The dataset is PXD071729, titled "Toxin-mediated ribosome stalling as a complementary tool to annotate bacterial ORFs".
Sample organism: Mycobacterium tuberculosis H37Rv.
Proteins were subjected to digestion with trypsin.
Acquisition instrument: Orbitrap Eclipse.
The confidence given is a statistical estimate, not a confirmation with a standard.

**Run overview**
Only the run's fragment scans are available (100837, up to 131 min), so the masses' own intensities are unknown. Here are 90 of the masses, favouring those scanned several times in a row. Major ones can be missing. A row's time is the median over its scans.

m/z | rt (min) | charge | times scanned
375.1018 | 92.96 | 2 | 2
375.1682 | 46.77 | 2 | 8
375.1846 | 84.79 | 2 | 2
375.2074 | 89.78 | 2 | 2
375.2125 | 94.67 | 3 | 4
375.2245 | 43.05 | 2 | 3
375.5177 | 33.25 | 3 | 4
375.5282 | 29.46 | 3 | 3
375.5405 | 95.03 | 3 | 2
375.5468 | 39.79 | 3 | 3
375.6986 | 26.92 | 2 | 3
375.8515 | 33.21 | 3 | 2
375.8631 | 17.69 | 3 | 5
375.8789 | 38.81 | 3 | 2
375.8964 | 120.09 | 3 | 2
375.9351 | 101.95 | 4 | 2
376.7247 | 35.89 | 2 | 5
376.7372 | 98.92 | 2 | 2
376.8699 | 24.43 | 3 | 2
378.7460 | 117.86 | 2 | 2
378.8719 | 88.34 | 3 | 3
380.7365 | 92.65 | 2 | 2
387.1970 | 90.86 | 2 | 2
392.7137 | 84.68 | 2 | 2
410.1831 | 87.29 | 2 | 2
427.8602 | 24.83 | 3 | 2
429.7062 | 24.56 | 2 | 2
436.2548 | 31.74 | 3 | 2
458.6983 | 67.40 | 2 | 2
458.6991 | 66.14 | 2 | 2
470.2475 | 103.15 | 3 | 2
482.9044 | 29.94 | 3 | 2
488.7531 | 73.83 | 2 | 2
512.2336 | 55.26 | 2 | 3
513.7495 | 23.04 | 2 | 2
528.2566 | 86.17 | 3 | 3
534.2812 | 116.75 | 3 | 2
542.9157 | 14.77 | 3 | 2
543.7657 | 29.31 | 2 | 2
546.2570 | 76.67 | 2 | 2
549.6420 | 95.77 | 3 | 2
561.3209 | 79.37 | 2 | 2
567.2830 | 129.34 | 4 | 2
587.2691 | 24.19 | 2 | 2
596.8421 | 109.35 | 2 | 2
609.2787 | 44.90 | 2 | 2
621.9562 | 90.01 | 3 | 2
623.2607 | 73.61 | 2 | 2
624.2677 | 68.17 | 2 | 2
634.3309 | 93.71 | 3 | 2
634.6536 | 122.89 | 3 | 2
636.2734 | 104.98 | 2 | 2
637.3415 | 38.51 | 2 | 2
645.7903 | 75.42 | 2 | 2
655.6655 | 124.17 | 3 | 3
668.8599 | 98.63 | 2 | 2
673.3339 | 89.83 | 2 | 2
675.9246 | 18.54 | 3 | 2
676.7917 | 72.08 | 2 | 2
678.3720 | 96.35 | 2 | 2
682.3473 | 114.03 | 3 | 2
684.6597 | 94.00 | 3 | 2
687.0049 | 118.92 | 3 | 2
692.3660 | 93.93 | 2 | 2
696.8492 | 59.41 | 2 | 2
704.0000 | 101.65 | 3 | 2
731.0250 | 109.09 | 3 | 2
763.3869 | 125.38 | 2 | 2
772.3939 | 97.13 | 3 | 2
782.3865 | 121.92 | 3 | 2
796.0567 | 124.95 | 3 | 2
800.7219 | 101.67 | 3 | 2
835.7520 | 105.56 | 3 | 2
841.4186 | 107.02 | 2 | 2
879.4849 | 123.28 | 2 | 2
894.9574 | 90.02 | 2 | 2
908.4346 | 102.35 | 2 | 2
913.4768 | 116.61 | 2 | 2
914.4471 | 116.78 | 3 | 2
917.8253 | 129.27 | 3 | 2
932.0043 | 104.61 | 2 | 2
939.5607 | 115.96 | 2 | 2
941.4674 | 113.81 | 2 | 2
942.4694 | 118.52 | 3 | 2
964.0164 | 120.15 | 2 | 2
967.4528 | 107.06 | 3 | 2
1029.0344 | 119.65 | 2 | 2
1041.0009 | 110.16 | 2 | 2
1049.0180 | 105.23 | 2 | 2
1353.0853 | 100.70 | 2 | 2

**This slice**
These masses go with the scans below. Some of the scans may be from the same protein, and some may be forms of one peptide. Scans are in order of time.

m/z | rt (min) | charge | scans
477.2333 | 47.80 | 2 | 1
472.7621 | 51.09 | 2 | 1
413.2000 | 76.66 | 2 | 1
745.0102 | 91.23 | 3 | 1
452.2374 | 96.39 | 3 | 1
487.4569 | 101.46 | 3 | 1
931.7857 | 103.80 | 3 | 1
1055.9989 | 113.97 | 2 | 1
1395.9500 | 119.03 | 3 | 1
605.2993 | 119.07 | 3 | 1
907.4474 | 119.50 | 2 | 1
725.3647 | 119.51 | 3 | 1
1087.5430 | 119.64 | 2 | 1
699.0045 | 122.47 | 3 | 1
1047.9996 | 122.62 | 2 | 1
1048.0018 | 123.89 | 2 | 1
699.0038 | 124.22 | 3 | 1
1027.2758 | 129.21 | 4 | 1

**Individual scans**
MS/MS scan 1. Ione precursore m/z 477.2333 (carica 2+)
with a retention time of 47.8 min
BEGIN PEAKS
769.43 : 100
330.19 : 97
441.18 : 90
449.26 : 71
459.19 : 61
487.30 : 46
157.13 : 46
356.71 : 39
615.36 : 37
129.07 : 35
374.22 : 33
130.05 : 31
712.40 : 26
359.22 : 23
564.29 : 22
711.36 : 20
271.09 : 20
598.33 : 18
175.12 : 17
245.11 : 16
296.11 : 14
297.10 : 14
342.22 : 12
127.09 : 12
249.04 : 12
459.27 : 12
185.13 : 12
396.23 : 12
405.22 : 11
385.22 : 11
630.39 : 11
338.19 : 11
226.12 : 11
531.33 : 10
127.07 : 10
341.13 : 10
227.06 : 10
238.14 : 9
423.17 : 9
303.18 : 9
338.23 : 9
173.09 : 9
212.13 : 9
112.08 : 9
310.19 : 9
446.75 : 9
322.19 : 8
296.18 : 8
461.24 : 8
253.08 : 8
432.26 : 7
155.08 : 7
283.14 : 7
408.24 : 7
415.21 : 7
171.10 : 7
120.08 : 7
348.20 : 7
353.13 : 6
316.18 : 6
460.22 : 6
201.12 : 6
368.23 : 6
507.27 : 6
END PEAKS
Best candidate: GGQFGGQFR (0.90)
Source protein: Uncharacterized protein Rv2913c (Rv2913c, P9WJH9)
Explained peaks:
- 120.08: imm F
- 175.12: y1
- 322.19: y2
- 507.27: y4
- 564.29: y5
- 711.36: y6
Probably co-isolated: ALGPQLAQR (2+, m/z 477.28): b2 185.13, y2 303.18, y3 374.22, y4 487.30, y5 615.36, y6 712.40, y7 769.43

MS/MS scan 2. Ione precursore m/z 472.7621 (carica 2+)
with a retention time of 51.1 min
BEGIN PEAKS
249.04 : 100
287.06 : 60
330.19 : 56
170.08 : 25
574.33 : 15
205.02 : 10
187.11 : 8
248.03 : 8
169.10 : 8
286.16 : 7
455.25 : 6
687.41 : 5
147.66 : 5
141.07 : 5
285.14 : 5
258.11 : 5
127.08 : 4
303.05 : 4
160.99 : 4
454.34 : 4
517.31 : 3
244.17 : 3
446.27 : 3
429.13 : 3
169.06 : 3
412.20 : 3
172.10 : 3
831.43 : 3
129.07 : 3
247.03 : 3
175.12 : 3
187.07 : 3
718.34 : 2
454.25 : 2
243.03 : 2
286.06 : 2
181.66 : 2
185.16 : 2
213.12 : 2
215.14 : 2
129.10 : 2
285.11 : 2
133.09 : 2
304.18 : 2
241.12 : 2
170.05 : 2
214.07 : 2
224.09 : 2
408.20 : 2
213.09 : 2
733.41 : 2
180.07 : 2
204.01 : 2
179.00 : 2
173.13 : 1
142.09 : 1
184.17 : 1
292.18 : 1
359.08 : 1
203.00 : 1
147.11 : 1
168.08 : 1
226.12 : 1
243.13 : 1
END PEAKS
Best candidate: AGELGAALSR (0.90)
Source protein: Uncharacterized protein Rv2913c (Rv2913c, P9WJH9)
Explained peaks:
- 129.07: b2
- 175.12: y1
- 258.11: b3
- 446.27: y4
- 517.31: y5
- 574.33: y6
- 687.41: y7

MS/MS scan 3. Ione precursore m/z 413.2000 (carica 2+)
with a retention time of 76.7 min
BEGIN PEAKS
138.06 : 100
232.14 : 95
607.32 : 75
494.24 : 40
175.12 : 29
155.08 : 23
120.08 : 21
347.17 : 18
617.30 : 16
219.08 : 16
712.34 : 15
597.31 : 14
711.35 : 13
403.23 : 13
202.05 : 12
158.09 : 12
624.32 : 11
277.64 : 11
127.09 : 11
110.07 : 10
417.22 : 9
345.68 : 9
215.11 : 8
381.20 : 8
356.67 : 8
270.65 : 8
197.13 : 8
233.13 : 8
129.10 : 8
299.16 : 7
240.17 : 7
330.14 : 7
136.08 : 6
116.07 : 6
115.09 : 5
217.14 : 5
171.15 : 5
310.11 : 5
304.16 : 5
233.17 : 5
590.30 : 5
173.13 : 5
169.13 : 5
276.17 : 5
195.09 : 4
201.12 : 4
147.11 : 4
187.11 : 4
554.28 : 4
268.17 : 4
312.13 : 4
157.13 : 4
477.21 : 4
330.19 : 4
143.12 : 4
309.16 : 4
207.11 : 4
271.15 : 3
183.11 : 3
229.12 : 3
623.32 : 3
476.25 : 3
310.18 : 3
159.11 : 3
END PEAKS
Best candidate: AM(ox)LFDGR (0.99)
Source protein: DNA-directed RNA polymerase subunit beta (rpoB, P9WGY9)
Explained peaks:
- 120.08: imm F
- 155.08: b2-CH4SO
- 158.09: y1-NH3
- 175.12: y1
- 215.11: y2-NH3
- 219.08: b2
- 232.14: y2
- 268.17: b3-CH4SO
- 304.16: y5++
- 330.14: y3-NH3
- 347.17: y3
- 381.20: p-CH4SO++
- 477.21: y4-NH3
- 494.24: y4
- 590.30: y5-NH3
- 607.32: y5

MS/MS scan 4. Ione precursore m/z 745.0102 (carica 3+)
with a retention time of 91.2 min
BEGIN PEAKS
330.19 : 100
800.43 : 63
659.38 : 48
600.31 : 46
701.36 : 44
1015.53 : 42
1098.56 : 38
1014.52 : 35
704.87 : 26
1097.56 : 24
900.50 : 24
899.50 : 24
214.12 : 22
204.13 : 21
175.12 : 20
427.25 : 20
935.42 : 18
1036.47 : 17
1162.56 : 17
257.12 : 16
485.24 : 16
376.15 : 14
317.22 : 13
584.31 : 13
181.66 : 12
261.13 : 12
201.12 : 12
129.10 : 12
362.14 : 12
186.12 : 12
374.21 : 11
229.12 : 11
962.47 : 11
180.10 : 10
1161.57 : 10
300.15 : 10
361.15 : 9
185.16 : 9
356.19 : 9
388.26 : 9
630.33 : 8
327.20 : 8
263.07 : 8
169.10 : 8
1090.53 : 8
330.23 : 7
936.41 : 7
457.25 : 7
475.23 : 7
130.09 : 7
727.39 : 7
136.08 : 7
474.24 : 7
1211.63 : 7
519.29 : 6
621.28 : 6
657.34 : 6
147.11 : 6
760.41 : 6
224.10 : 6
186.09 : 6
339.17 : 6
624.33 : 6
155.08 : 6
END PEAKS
Best candidate: VEAGQVIADGPC(cam)TDDGEMALGK (0.99)
Source protein: DNA-directed RNA polymerase subunit beta (rpoB, P9WGY9)
Explained peaks:
- 129.10: y1-H2O
- 130.09: y1-NH3
- 147.11: y1
- 186.12: y2-H2O
- 201.12: a2
- 204.13: y2
- 229.12: b2
- 300.15: b3
- 317.22: y3
- 339.17: b4-H2O
- 388.26: y4
- 485.24: b5
- 519.29: y5
- 584.31: b6
- 630.33: y6-H2O
- 935.42: y9
- 1036.47: y10

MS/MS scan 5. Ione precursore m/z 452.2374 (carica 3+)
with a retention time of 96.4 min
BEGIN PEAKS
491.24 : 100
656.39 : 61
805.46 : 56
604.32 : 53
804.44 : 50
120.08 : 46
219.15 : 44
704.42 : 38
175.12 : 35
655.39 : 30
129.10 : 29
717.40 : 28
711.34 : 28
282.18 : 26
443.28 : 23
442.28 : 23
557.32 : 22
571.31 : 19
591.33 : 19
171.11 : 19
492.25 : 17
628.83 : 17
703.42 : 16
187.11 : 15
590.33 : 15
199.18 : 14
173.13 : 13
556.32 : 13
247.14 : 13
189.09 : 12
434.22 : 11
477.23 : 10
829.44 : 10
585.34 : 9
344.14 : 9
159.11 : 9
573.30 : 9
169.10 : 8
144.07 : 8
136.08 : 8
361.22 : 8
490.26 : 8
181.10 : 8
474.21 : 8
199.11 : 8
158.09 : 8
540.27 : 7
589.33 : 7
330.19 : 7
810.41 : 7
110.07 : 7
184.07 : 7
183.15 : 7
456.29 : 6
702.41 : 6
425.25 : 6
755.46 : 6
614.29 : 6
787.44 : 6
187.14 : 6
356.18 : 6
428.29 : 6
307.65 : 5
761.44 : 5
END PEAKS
Best candidate: DTSLKVPHGESGK (0.90)
Source protein: DNA-directed RNA polymerase subunit beta (rpoB, P9WGY9)
Explained peaks:
- 110.07: imm H
- 129.10: y1-H2O
- 187.11: y2-NH3
- 189.09: a2
- 307.65: y6++
- 356.18: y7++
- 477.23: y5
- 614.29: y6
- 711.34: y7
- 810.41: y8
Probably co-isolated: VSLIGAGMR (2+, m/z 452.26): y1 175.12, y4 434.22, y5 491.24, y6 604.32, y7 717.40

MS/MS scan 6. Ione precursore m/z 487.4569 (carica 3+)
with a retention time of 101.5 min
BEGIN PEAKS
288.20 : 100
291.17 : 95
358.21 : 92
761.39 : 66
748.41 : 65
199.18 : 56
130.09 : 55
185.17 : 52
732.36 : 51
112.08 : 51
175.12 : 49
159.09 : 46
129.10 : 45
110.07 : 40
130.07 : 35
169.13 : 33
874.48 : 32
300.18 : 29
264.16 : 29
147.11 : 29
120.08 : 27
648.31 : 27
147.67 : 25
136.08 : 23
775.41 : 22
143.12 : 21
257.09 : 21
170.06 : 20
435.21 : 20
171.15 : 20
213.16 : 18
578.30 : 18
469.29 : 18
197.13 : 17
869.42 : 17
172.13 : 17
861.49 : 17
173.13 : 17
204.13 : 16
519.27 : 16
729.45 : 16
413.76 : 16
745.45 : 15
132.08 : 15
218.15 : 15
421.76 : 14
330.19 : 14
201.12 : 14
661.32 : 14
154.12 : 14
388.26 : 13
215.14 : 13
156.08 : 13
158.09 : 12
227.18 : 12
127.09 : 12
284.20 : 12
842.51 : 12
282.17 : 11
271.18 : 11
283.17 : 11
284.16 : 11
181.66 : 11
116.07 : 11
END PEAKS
Best candidate: no confident match

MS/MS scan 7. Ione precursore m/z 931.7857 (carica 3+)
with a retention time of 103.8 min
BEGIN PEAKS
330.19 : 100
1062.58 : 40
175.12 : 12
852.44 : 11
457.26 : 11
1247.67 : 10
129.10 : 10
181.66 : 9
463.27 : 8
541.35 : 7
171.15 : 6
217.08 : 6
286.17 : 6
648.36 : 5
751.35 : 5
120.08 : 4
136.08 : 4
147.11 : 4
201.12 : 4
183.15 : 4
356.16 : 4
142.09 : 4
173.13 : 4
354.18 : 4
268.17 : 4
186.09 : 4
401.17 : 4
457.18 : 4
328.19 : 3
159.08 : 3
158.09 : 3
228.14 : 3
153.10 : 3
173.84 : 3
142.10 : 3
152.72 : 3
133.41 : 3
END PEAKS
Best candidate: none found

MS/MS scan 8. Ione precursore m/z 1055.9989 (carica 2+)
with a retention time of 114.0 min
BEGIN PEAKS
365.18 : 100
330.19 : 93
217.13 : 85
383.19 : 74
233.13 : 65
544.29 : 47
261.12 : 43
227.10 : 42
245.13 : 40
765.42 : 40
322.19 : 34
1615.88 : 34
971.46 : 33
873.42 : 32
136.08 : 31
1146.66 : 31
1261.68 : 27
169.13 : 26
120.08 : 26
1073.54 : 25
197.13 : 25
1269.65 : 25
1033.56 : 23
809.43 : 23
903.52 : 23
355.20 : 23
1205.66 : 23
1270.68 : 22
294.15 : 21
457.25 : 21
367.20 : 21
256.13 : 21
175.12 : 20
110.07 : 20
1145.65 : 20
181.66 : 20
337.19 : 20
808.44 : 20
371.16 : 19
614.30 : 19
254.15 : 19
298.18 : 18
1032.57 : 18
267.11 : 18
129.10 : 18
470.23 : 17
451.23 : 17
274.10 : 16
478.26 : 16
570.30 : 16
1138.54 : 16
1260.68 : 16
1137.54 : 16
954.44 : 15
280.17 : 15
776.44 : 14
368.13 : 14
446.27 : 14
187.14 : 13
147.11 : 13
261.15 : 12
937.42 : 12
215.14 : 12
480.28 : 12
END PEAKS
Best candidate: SGEPFPYPVTVGYM(ox)YIM(ox)K (0.90)
Source protein: DNA-directed RNA polymerase subunit beta (rpoB, P9WGY9)
Explained peaks:
- 120.08: imm F
- 129.10: y1-H2O
- 136.08: imm Y
- 147.11: y1
- 274.10: b3
- 294.15: y2
- 371.16: b4
- 570.30: y4
- 873.42: y7-CH4SO
- 937.42: y7
- 1073.54: y9-CH4SO
- 1137.54: y9
- 1138.54: y9 13C
- 1269.65: y11-CH4SO

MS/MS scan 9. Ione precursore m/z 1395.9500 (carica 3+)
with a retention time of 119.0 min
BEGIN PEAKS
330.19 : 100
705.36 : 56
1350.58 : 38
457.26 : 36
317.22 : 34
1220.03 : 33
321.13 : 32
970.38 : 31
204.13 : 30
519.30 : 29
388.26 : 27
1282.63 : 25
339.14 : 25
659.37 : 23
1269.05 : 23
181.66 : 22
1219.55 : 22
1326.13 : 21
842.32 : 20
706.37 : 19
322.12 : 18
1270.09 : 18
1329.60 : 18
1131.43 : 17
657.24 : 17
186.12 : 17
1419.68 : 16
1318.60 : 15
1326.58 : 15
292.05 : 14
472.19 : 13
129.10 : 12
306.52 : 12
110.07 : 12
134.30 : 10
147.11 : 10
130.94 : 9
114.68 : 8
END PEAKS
Relative to scan 4, this peptide measures about 1952.82 Da heavier. The peaks in common include scan 4's y1, y2, y3, y4 and y5.
Best candidate: SNHGTC(cam)ANQC(cam)PIVDAGDRVEAGQVIADGPC(cam)TDDGEMALGK (0.90)
Source protein: DNA-directed RNA polymerase subunit beta (rpoB, P9WGY9)
Explained peaks:
- 110.07: imm H
- 129.10: y1-H2O
- 147.11: y1
- 186.12: y2-H2O
- 204.13: y2
- 317.22: y3
- 321.13: b3-H2O
- 339.14: b3
- 388.26: y4
- 519.30: y5
- 657.24: b6
- 705.36: y7
- 842.32: b8
- 970.38: b9
- 1219.55: b23++
- 1350.58: y13

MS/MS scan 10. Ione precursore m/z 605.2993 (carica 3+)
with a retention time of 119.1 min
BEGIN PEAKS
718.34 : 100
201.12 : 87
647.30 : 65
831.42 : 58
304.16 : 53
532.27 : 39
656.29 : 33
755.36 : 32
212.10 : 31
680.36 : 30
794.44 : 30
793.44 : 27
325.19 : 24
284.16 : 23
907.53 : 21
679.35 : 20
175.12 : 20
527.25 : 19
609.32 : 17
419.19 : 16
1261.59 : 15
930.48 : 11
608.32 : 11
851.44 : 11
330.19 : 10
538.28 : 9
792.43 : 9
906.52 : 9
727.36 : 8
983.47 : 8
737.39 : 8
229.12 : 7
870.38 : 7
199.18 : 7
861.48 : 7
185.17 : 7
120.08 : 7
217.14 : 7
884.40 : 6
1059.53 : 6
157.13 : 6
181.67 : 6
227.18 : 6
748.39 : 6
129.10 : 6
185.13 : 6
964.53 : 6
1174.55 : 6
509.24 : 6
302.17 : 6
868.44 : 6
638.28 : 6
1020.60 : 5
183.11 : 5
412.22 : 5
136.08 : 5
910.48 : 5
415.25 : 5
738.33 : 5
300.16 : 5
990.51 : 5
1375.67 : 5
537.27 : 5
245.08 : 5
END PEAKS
Best candidate: DIPNISDEVLADLDER (0.99)
Source protein: DNA-directed RNA polymerase subunit beta (rpoB, P9WGY9)
Explained peaks:
- 157.13: LA-CO internal
- 175.12: y1
- 185.13: LA internal
- 201.12: a2
- 212.10: PN internal
- 229.12: b2
- 245.08: DE internal
- 300.16: LAD internal
- 304.16: y2
- 325.19: IPN internal
- 412.22: PNIS internal
- 419.19: y3
- 527.25: PNISD internal
- 532.27: y4
- 647.30: y5
- 656.29: PNISDE internal
- 718.34: y6
- 727.36: a7
- 738.33: b7-NH3
- 755.36: b7
- 831.42: y7
- 884.40: b8
- 983.47: b9
- 1059.53: y9
- 1174.55: y10
- 1261.59: y11
Probably co-isolated: STILLAASAFGR (2+, m/z 603.85): b3 302.17, y6 608.32, y7 679.35, y8 792.43

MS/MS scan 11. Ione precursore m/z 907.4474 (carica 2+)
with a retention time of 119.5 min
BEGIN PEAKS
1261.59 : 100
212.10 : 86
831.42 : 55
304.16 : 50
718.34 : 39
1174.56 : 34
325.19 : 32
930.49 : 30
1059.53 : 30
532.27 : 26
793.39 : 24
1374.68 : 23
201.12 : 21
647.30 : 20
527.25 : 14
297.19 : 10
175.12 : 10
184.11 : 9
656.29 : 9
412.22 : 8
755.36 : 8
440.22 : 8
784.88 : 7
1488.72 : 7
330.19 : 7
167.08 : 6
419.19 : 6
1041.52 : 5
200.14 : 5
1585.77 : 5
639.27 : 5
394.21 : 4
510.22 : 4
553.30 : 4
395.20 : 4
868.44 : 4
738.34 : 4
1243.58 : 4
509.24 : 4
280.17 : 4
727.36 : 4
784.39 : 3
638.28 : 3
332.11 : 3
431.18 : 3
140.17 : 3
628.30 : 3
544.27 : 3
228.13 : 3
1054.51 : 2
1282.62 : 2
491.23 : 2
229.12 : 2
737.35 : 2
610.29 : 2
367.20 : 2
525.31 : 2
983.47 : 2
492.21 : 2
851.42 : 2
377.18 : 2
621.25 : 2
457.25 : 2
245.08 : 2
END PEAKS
The same neutral mass as scan 10, in a different charge state and at about the same time. The peaks in common include scan 10's y3, y4, y5, y6, y7, y9, y10 and y11.
Best candidate: DIPNISDEVLADLDER (0.99)
Source protein: DNA-directed RNA polymerase subunit beta (rpoB, P9WGY9)
Explained peaks:
- 175.12: y1
- 184.11: PN-CO internal
- 200.14: NI-CO internal
- 201.12: a2
- 212.10: PN internal
- 228.13: NI internal
- 229.12: b2
- 245.08: DE internal
- 304.16: y2
- 325.19: IPN internal
- 332.11: SDE internal
- 412.22: a4
- 419.19: y3
- 431.18: SDEV internal
- 440.22: b4
- 525.31: a5
- 527.25: PNISD internal
- 532.27: y4
- 553.30: b5
- 647.30: y5
- 656.29: PNISDE internal
- 718.34: y6
- 727.36: a7
- 737.35: b7-H2O
- 738.34: b7-NH3
- 755.36: b7
- 784.39: y14-H2O++
- 784.88: y14-NH3++
- 793.39: y14++
- 831.42: y7
- 930.49: y8
- 983.47: b9
- 1041.52: y9-H2O
- 1059.53: y9
- 1174.56: y10
- 1243.58: y11-H2O
- 1261.59: y11
- 1282.62: b12
- 1374.68: y12
- 1488.72: y13
- 1585.77: y14

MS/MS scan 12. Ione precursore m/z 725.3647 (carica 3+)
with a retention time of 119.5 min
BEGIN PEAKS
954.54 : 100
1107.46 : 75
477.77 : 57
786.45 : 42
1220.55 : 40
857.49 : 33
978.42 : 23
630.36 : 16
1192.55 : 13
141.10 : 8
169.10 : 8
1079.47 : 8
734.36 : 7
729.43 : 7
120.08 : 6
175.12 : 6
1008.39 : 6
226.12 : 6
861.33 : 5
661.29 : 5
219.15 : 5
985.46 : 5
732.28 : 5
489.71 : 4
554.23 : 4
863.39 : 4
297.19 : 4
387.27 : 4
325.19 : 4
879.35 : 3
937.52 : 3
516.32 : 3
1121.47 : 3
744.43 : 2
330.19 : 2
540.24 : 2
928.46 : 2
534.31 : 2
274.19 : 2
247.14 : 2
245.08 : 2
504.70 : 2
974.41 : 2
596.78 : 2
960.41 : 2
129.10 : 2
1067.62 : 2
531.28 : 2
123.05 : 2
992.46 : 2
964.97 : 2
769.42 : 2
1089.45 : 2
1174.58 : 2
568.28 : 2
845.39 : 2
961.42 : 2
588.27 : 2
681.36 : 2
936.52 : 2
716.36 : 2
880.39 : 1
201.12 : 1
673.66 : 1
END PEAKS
Best candidate: VFSREDEDELPAGVNELVR (0.99)
Source protein: DNA-directed RNA polymerase subunit beta (rpoB, P9WGY9)
Explained peaks:
- 120.08: imm F
- 141.10: PA-CO internal
- 169.10: PA internal
- 175.12: y1
- 219.15: a2
- 226.12: PAG internal
- 245.08: ED internal
- 247.14: b2
- 274.19: y2
- 325.19: PAGV internal
- 387.27: y3
- 477.77: y9++
- 489.71: b8++
- 516.32: y4
- 534.31: y10++
- 554.23: b9++
- 568.28: PAGVNE internal
- 630.36: y5
- 729.43: y6
- 769.42: y7-NH3
- 786.45: y7
- 857.49: y8
- 863.39: b7
- 936.52: y9-H2O
- 937.52: y9-NH3
- 954.54: y9
- 960.41: b8-H2O
- 978.42: b8
- 1067.62: y10
- 1079.47: a9
- 1089.45: b9-H2O
- 1107.46: b9
- 1192.55: a10
- 1220.55: b10

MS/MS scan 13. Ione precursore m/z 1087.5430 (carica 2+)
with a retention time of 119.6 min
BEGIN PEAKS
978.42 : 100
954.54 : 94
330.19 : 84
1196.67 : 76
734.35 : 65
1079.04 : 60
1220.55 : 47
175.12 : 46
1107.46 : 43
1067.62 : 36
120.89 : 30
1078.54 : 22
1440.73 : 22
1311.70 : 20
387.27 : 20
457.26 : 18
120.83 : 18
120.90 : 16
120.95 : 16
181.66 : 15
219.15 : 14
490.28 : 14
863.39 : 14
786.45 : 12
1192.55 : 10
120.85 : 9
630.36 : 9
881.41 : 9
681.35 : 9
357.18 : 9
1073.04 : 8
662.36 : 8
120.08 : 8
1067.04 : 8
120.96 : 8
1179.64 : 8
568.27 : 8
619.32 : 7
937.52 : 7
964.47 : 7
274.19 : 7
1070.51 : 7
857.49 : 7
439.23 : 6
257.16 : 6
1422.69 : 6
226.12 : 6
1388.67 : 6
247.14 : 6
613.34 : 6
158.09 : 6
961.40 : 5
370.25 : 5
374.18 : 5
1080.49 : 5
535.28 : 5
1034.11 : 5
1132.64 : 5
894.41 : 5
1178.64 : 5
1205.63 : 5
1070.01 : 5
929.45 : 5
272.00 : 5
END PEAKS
The same neutral mass as scan 12, at another charge and at about the same time. The peaks in common include scan 12's y1, y2, y3, y5, y7, y8, y9 and y10.
Best candidate: VFSREDEDELPAGVNELVR (0.99)
Source protein: DNA-directed RNA polymerase subunit beta (rpoB, P9WGY9)
Explained peaks:
- 120.08: imm F
- 158.09: y1-NH3
- 175.12: y1
- 219.15: a2
- 226.12: PAG internal
- 247.14: b2
- 257.16: y2-NH3
- 274.19: y2
- 357.18: NEL internal
- 370.25: y3-NH3
- 387.27: y3
- 439.23: PAGVN internal
- 490.28: b4
- 568.27: PAGVNE internal
- 613.34: y5-NH3
- 619.32: b5
- 630.36: y5
- 734.35: b6
- 786.45: y7
- 857.49: y8
- 863.39: b7
- 894.41: b16++
- 937.52: y9-NH3
- 954.54: y9
- 961.40: b8-NH3
- 964.47: y17++
- 978.42: b8
- 1067.62: y10
- 1078.54: p-H2O++
- 1079.04: p-NH3++
- 1107.46: b9
- 1178.64: y11-H2O
- 1179.64: y11-NH3
- 1192.55: a10
- 1196.67: y11
- 1220.55: b10
- 1311.70: y12
- 1440.73: y13

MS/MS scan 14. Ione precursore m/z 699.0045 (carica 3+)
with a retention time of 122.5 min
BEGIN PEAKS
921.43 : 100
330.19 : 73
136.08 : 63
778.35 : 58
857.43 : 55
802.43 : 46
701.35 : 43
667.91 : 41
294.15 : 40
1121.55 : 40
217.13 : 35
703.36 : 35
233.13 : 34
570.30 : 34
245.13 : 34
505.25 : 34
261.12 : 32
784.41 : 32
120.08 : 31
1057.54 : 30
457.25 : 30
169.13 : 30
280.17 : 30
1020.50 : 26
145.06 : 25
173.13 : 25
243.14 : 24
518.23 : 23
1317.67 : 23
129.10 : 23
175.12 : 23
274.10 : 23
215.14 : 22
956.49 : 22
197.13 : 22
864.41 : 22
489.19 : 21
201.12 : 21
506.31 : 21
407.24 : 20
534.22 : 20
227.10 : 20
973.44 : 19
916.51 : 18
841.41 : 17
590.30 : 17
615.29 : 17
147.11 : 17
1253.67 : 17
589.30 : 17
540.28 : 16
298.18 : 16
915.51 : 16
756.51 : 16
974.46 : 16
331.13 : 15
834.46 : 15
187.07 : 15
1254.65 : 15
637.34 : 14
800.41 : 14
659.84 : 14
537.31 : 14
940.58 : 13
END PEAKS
Against scan 8, this peptide measures about 15.99 Da lighter. Shared peaks include that scan's b3, y1, y2 and y4. Moved by the same mass: that scan's y7 to 921.43, y9 to 1121.55.
Best candidate: SGEPFPYPVTVGYMYIM(ox)K (0.99)
Source protein: DNA-directed RNA polymerase subunit beta (rpoB, P9WGY9)
Explained peaks:
- 120.08: imm F
- 129.10: y1-H2O
- 136.08: imm Y
- 145.06: b2
- 147.11: y1
- 274.10: b3
- 280.17: PVT-H2O internal
- 294.15: y2
- 298.18: PVT internal
- 407.24: y3
- 457.25: PYPV internal
- 505.25: PFPY internal
- 518.23: b5
- 570.30: y4
- 615.29: b6
- 637.34: y5-CH4SO
- 701.35: y5
- 778.35: b7
- 800.41: y6-CH4SO
- 857.43: y7-CH4SO
- 864.41: y6
- 921.43: y7
- 974.46: b9
- 1020.50: y8
- 1121.55: y9
- 1253.67: y11-CH4SO
- 1317.67: y11

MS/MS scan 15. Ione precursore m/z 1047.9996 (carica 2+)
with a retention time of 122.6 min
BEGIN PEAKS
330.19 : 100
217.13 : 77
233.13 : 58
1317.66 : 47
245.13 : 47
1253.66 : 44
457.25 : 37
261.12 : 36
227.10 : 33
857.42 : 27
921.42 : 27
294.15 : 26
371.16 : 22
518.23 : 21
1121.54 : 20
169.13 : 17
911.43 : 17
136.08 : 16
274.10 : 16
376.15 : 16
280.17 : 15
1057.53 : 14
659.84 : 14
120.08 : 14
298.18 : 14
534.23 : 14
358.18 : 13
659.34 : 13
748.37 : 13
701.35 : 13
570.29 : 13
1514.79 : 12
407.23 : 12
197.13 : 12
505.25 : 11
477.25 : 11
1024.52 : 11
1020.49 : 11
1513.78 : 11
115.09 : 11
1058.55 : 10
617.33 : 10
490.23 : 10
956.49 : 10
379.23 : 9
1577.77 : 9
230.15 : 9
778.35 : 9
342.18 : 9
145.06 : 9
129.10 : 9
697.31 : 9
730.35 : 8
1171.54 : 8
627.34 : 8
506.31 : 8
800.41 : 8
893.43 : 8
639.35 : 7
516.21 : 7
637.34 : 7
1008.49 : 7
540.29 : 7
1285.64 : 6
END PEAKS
The same neutral mass as scan 14, in a different charge state and at about the same time. Shared peaks include scan 14's y2, y3, y4, y5, y7, y8, y9 and y11.
Best candidate: SGEPFPYPVTVGYMYIM(ox)K (0.99)
Source protein: DNA-directed RNA polymerase subunit beta (rpoB, P9WGY9)
Explained peaks:
- 120.08: imm F
- 129.10: y1-H2O
- 136.08: imm Y
- 145.06: b2
- 230.15: y2-CH4SO
- 274.10: b3
- 280.17: PVT-H2O internal
- 294.15: y2
- 298.18: PVT internal
- 342.18: PFP internal
- 358.18: PYP internal
- 371.16: b4
- 407.23: y3
- 490.23: a5
- 505.25: PFPY internal
- 518.23: b5
- 570.29: y4
- 617.33: PVTVGY internal
- 627.34: y11-CH4SO++
- 637.34: y5-CH4SO
- 659.34: y11++
- 659.84: y11++ 13C
- 701.35: y5
- 778.35: b7
- 857.42: y7-CH4SO
- 921.42: y7
- 956.49: y8-CH4SO
- 1020.49: y8
- 1121.54: y9
- 1253.66: y11-CH4SO
- 1317.66: y11
- 1513.78: y13-CH4SO
- 1514.79: y13-CH4SO 13C
- 1577.77: y13

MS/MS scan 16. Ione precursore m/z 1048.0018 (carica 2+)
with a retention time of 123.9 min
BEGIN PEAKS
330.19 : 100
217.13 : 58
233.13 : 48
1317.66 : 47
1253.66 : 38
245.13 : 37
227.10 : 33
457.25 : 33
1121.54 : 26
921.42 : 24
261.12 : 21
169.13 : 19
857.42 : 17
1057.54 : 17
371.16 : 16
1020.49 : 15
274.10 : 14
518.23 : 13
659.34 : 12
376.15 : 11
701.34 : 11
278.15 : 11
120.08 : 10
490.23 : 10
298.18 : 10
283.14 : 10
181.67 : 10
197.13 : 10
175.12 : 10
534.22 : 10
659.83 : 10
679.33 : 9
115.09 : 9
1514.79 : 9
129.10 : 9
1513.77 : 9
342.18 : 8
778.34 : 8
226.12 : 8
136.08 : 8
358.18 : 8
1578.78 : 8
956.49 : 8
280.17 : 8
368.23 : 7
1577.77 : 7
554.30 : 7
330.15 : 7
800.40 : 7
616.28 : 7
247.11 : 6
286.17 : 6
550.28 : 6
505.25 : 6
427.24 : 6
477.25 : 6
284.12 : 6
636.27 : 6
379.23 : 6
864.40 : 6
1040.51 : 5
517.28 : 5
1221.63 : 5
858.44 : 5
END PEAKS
Same neutral mass as scan 14, in a different charge state. A modification may sit on another residue here, which would move the fragments between the two sites. The peaks in common include scan 14's b5, b7, y5, y6, y7, y8, y9 and y11.
Best candidate: SGEPFPYPVTVGYM(ox)YIMK (0.99)
Source protein: DNA-directed RNA polymerase subunit beta (rpoB, P9WGY9)
Explained peaks:
- 120.08: imm F
- 129.10: y1-H2O
- 136.08: imm Y
- 274.10: b3
- 278.15: y2
- 280.17: PVT-H2O internal
- 284.12: GEP internal
- 298.18: PVT internal
- 342.18: PFP internal
- 358.18: PYP internal
- 371.16: b4
- 490.23: a5
- 505.25: PFPY internal
- 518.23: b5
- 554.30: y4
- 701.34: y5
- 778.34: b7
- 800.40: y6-CH4SO
- 857.42: y7-CH4SO
- 864.40: y6
- 921.42: y7
- 1020.49: y8
- 1057.54: y9-CH4SO
- 1121.54: y9
- 1253.66: y11-CH4SO
- 1317.66: y11
- 1513.77: y13-CH4SO
- 1514.79: y13-CH4SO 13C
- 1577.77: y13
- 1578.78: y13 13C

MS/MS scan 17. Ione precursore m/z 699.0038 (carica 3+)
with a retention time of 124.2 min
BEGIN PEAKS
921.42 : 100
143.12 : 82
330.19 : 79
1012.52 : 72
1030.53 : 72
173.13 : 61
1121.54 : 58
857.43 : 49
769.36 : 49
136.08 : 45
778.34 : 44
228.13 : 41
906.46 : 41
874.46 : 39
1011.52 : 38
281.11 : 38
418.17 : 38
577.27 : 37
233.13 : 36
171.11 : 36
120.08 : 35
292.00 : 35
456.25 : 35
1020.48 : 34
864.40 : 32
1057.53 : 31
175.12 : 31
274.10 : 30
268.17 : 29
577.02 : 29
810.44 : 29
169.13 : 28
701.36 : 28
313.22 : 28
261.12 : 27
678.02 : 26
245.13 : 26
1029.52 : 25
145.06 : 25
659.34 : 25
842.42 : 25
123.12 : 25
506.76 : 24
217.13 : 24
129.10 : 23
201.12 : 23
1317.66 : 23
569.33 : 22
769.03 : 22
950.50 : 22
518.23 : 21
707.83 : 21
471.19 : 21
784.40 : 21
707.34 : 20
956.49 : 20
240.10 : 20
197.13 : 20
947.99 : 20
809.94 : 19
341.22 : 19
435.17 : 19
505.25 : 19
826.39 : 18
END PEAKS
The same neutral mass as scan 16, at another charge and at about the same time. Recurring here: scan 16's b3, b5, b7, y6, y7, y8, y9 and y11.
Best candidate: SGEPFPYPVTVGYM(ox)YIMK (0.60) / SGEPFPYPVTVGYMYIM(ox)K (0.30)
The fragments leave the site open.
Source protein: DNA-directed RNA polymerase subunit beta (rpoB, P9WGY9)
Explained peaks, assuming the first:
- 120.08: imm F
- 129.10: y1-H2O
- 136.08: imm Y
- 145.06: b2
- 261.12: y2-NH3
- 274.10: b3
- 518.23: b5
- 659.34: y11++
- 778.34: b7
- 857.43: y7-CH4SO
- 864.40: y6
- 921.42: y7
- 956.49: y8-CH4SO
- 1020.48: y8
- 1121.54: y9
- 1317.66: y11

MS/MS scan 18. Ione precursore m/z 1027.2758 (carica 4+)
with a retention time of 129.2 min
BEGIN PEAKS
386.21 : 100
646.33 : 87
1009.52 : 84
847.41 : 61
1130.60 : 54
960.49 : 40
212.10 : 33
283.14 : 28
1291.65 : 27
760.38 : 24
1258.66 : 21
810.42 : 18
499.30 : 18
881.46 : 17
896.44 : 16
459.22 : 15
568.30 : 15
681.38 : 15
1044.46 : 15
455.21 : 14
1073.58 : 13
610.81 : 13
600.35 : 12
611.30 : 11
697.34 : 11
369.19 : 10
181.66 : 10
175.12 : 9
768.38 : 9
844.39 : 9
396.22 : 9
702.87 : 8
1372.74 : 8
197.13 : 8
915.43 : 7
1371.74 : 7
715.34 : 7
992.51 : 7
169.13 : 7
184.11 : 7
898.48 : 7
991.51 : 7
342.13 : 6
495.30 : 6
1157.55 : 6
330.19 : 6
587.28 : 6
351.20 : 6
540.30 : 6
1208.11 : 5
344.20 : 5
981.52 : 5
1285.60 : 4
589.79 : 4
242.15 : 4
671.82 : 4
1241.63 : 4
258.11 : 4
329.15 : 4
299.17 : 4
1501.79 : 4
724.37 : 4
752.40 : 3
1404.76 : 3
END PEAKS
Best candidate: LPDELLEAQPNAIVSTPVFDGAQEAELQGLLSC(cam)TLPNR (0.99)
Source protein: DNA-directed RNA polymerase subunit beta (rpoB, P9WGY9)
Explained peaks:
- 169.13: PV-CO internal
- 175.12: y1
- 184.11: PN-CO internal
- 197.13: PV internal
- 212.10: PN internal
- 242.15: LQ internal
- 258.11: QE internal
- 283.14: PNA internal
- 299.17: NAI internal
- 329.15: EAQ internal
- 342.13: PDE internal
- 344.20: PVF internal
- 369.19: y3-NH3
- 386.21: y3
- 396.22: PNAI internal
- 455.21: b4
- 459.22: PVFD internal
- 495.30: PNAIV internal
- 499.30: y4
- 540.30: a5
- 568.30: b5
- 587.28: PVFDGA internal
- 600.35: y5
- 681.38: b6
- 697.34: PDELLE internal
- 760.38: y6
- 810.42: b7
- 847.41: y7
- 881.46: b8
- 960.49: y8
- 981.52: a9
- 991.51: b9-H2O
- 992.51: b9-H2O 13C
- 1009.52: b9
- 1073.58: y9
- 1130.60: y10
- 1208.11: y22++
- 1241.63: y11-NH3
- 1258.66: y11
- 1291.65: b12
- 1371.74: y12
- 1372.74: y12 13C

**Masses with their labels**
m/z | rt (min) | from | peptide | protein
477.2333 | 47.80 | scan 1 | GGQFGGQFR | Rv2913c
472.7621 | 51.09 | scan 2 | AGELGAALSR | Rv2913c
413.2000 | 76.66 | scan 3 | AM(ox)LFDGR | rpoB
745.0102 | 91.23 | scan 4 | VEAGQVIADGPC(cam)TDDGEMALGK | rpoB
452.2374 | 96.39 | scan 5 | DTSLKVPHGESGK | rpoB
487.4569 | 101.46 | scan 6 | unlabelled | -
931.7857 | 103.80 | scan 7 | unlabelled | -
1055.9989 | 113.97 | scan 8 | SGEPFPYPVTVGYM(ox)YIM(ox)K | rpoB
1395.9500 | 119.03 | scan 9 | SNHGTC(cam)ANQC(cam)PIVDAGDRVEAGQVIADGPC(cam)TDDGEMALGK | rpoB
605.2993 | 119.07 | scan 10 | DIPNISDEVLADLDER | rpoB
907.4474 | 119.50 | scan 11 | DIPNISDEVLADLDER | rpoB
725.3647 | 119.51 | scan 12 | VFSREDEDELPAGVNELVR | rpoB
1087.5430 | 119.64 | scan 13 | VFSREDEDELPAGVNELVR | rpoB
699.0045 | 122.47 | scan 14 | SGEPFPYPVTVGYMYIM(ox)K | rpoB
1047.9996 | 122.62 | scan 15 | SGEPFPYPVTVGYMYIM(ox)K | rpoB
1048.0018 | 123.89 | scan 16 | SGEPFPYPVTVGYM(ox)YIMK | rpoB
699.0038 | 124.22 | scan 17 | SGEPFPYPVTVGYM(ox)YIMK (site uncertain) | rpoB
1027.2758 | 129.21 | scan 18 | LPDELLEAQPNAIVSTPVFDGAQEAELQGLLSC(cam)TLPNR | rpoB

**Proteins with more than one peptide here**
- Scans 1 and 2: 2 peptides of Uncharacterized protein Rv2913c (Rv2913c, P9WJH9). These scans cover residues 577-585 and 600-609 of its 611 residues.
- Scans 3, 4, 5, 8, 9, 10, 11, 12, 13, 14, 15, 16, 17 and 18: 8 peptides of DNA-directed RNA polymerase subunit beta (rpoB, P9WGY9). These scans cover residues 678-717, 772-787, 834-846, 852-870, 959-996 and 1008-1032 of its 1178 residues.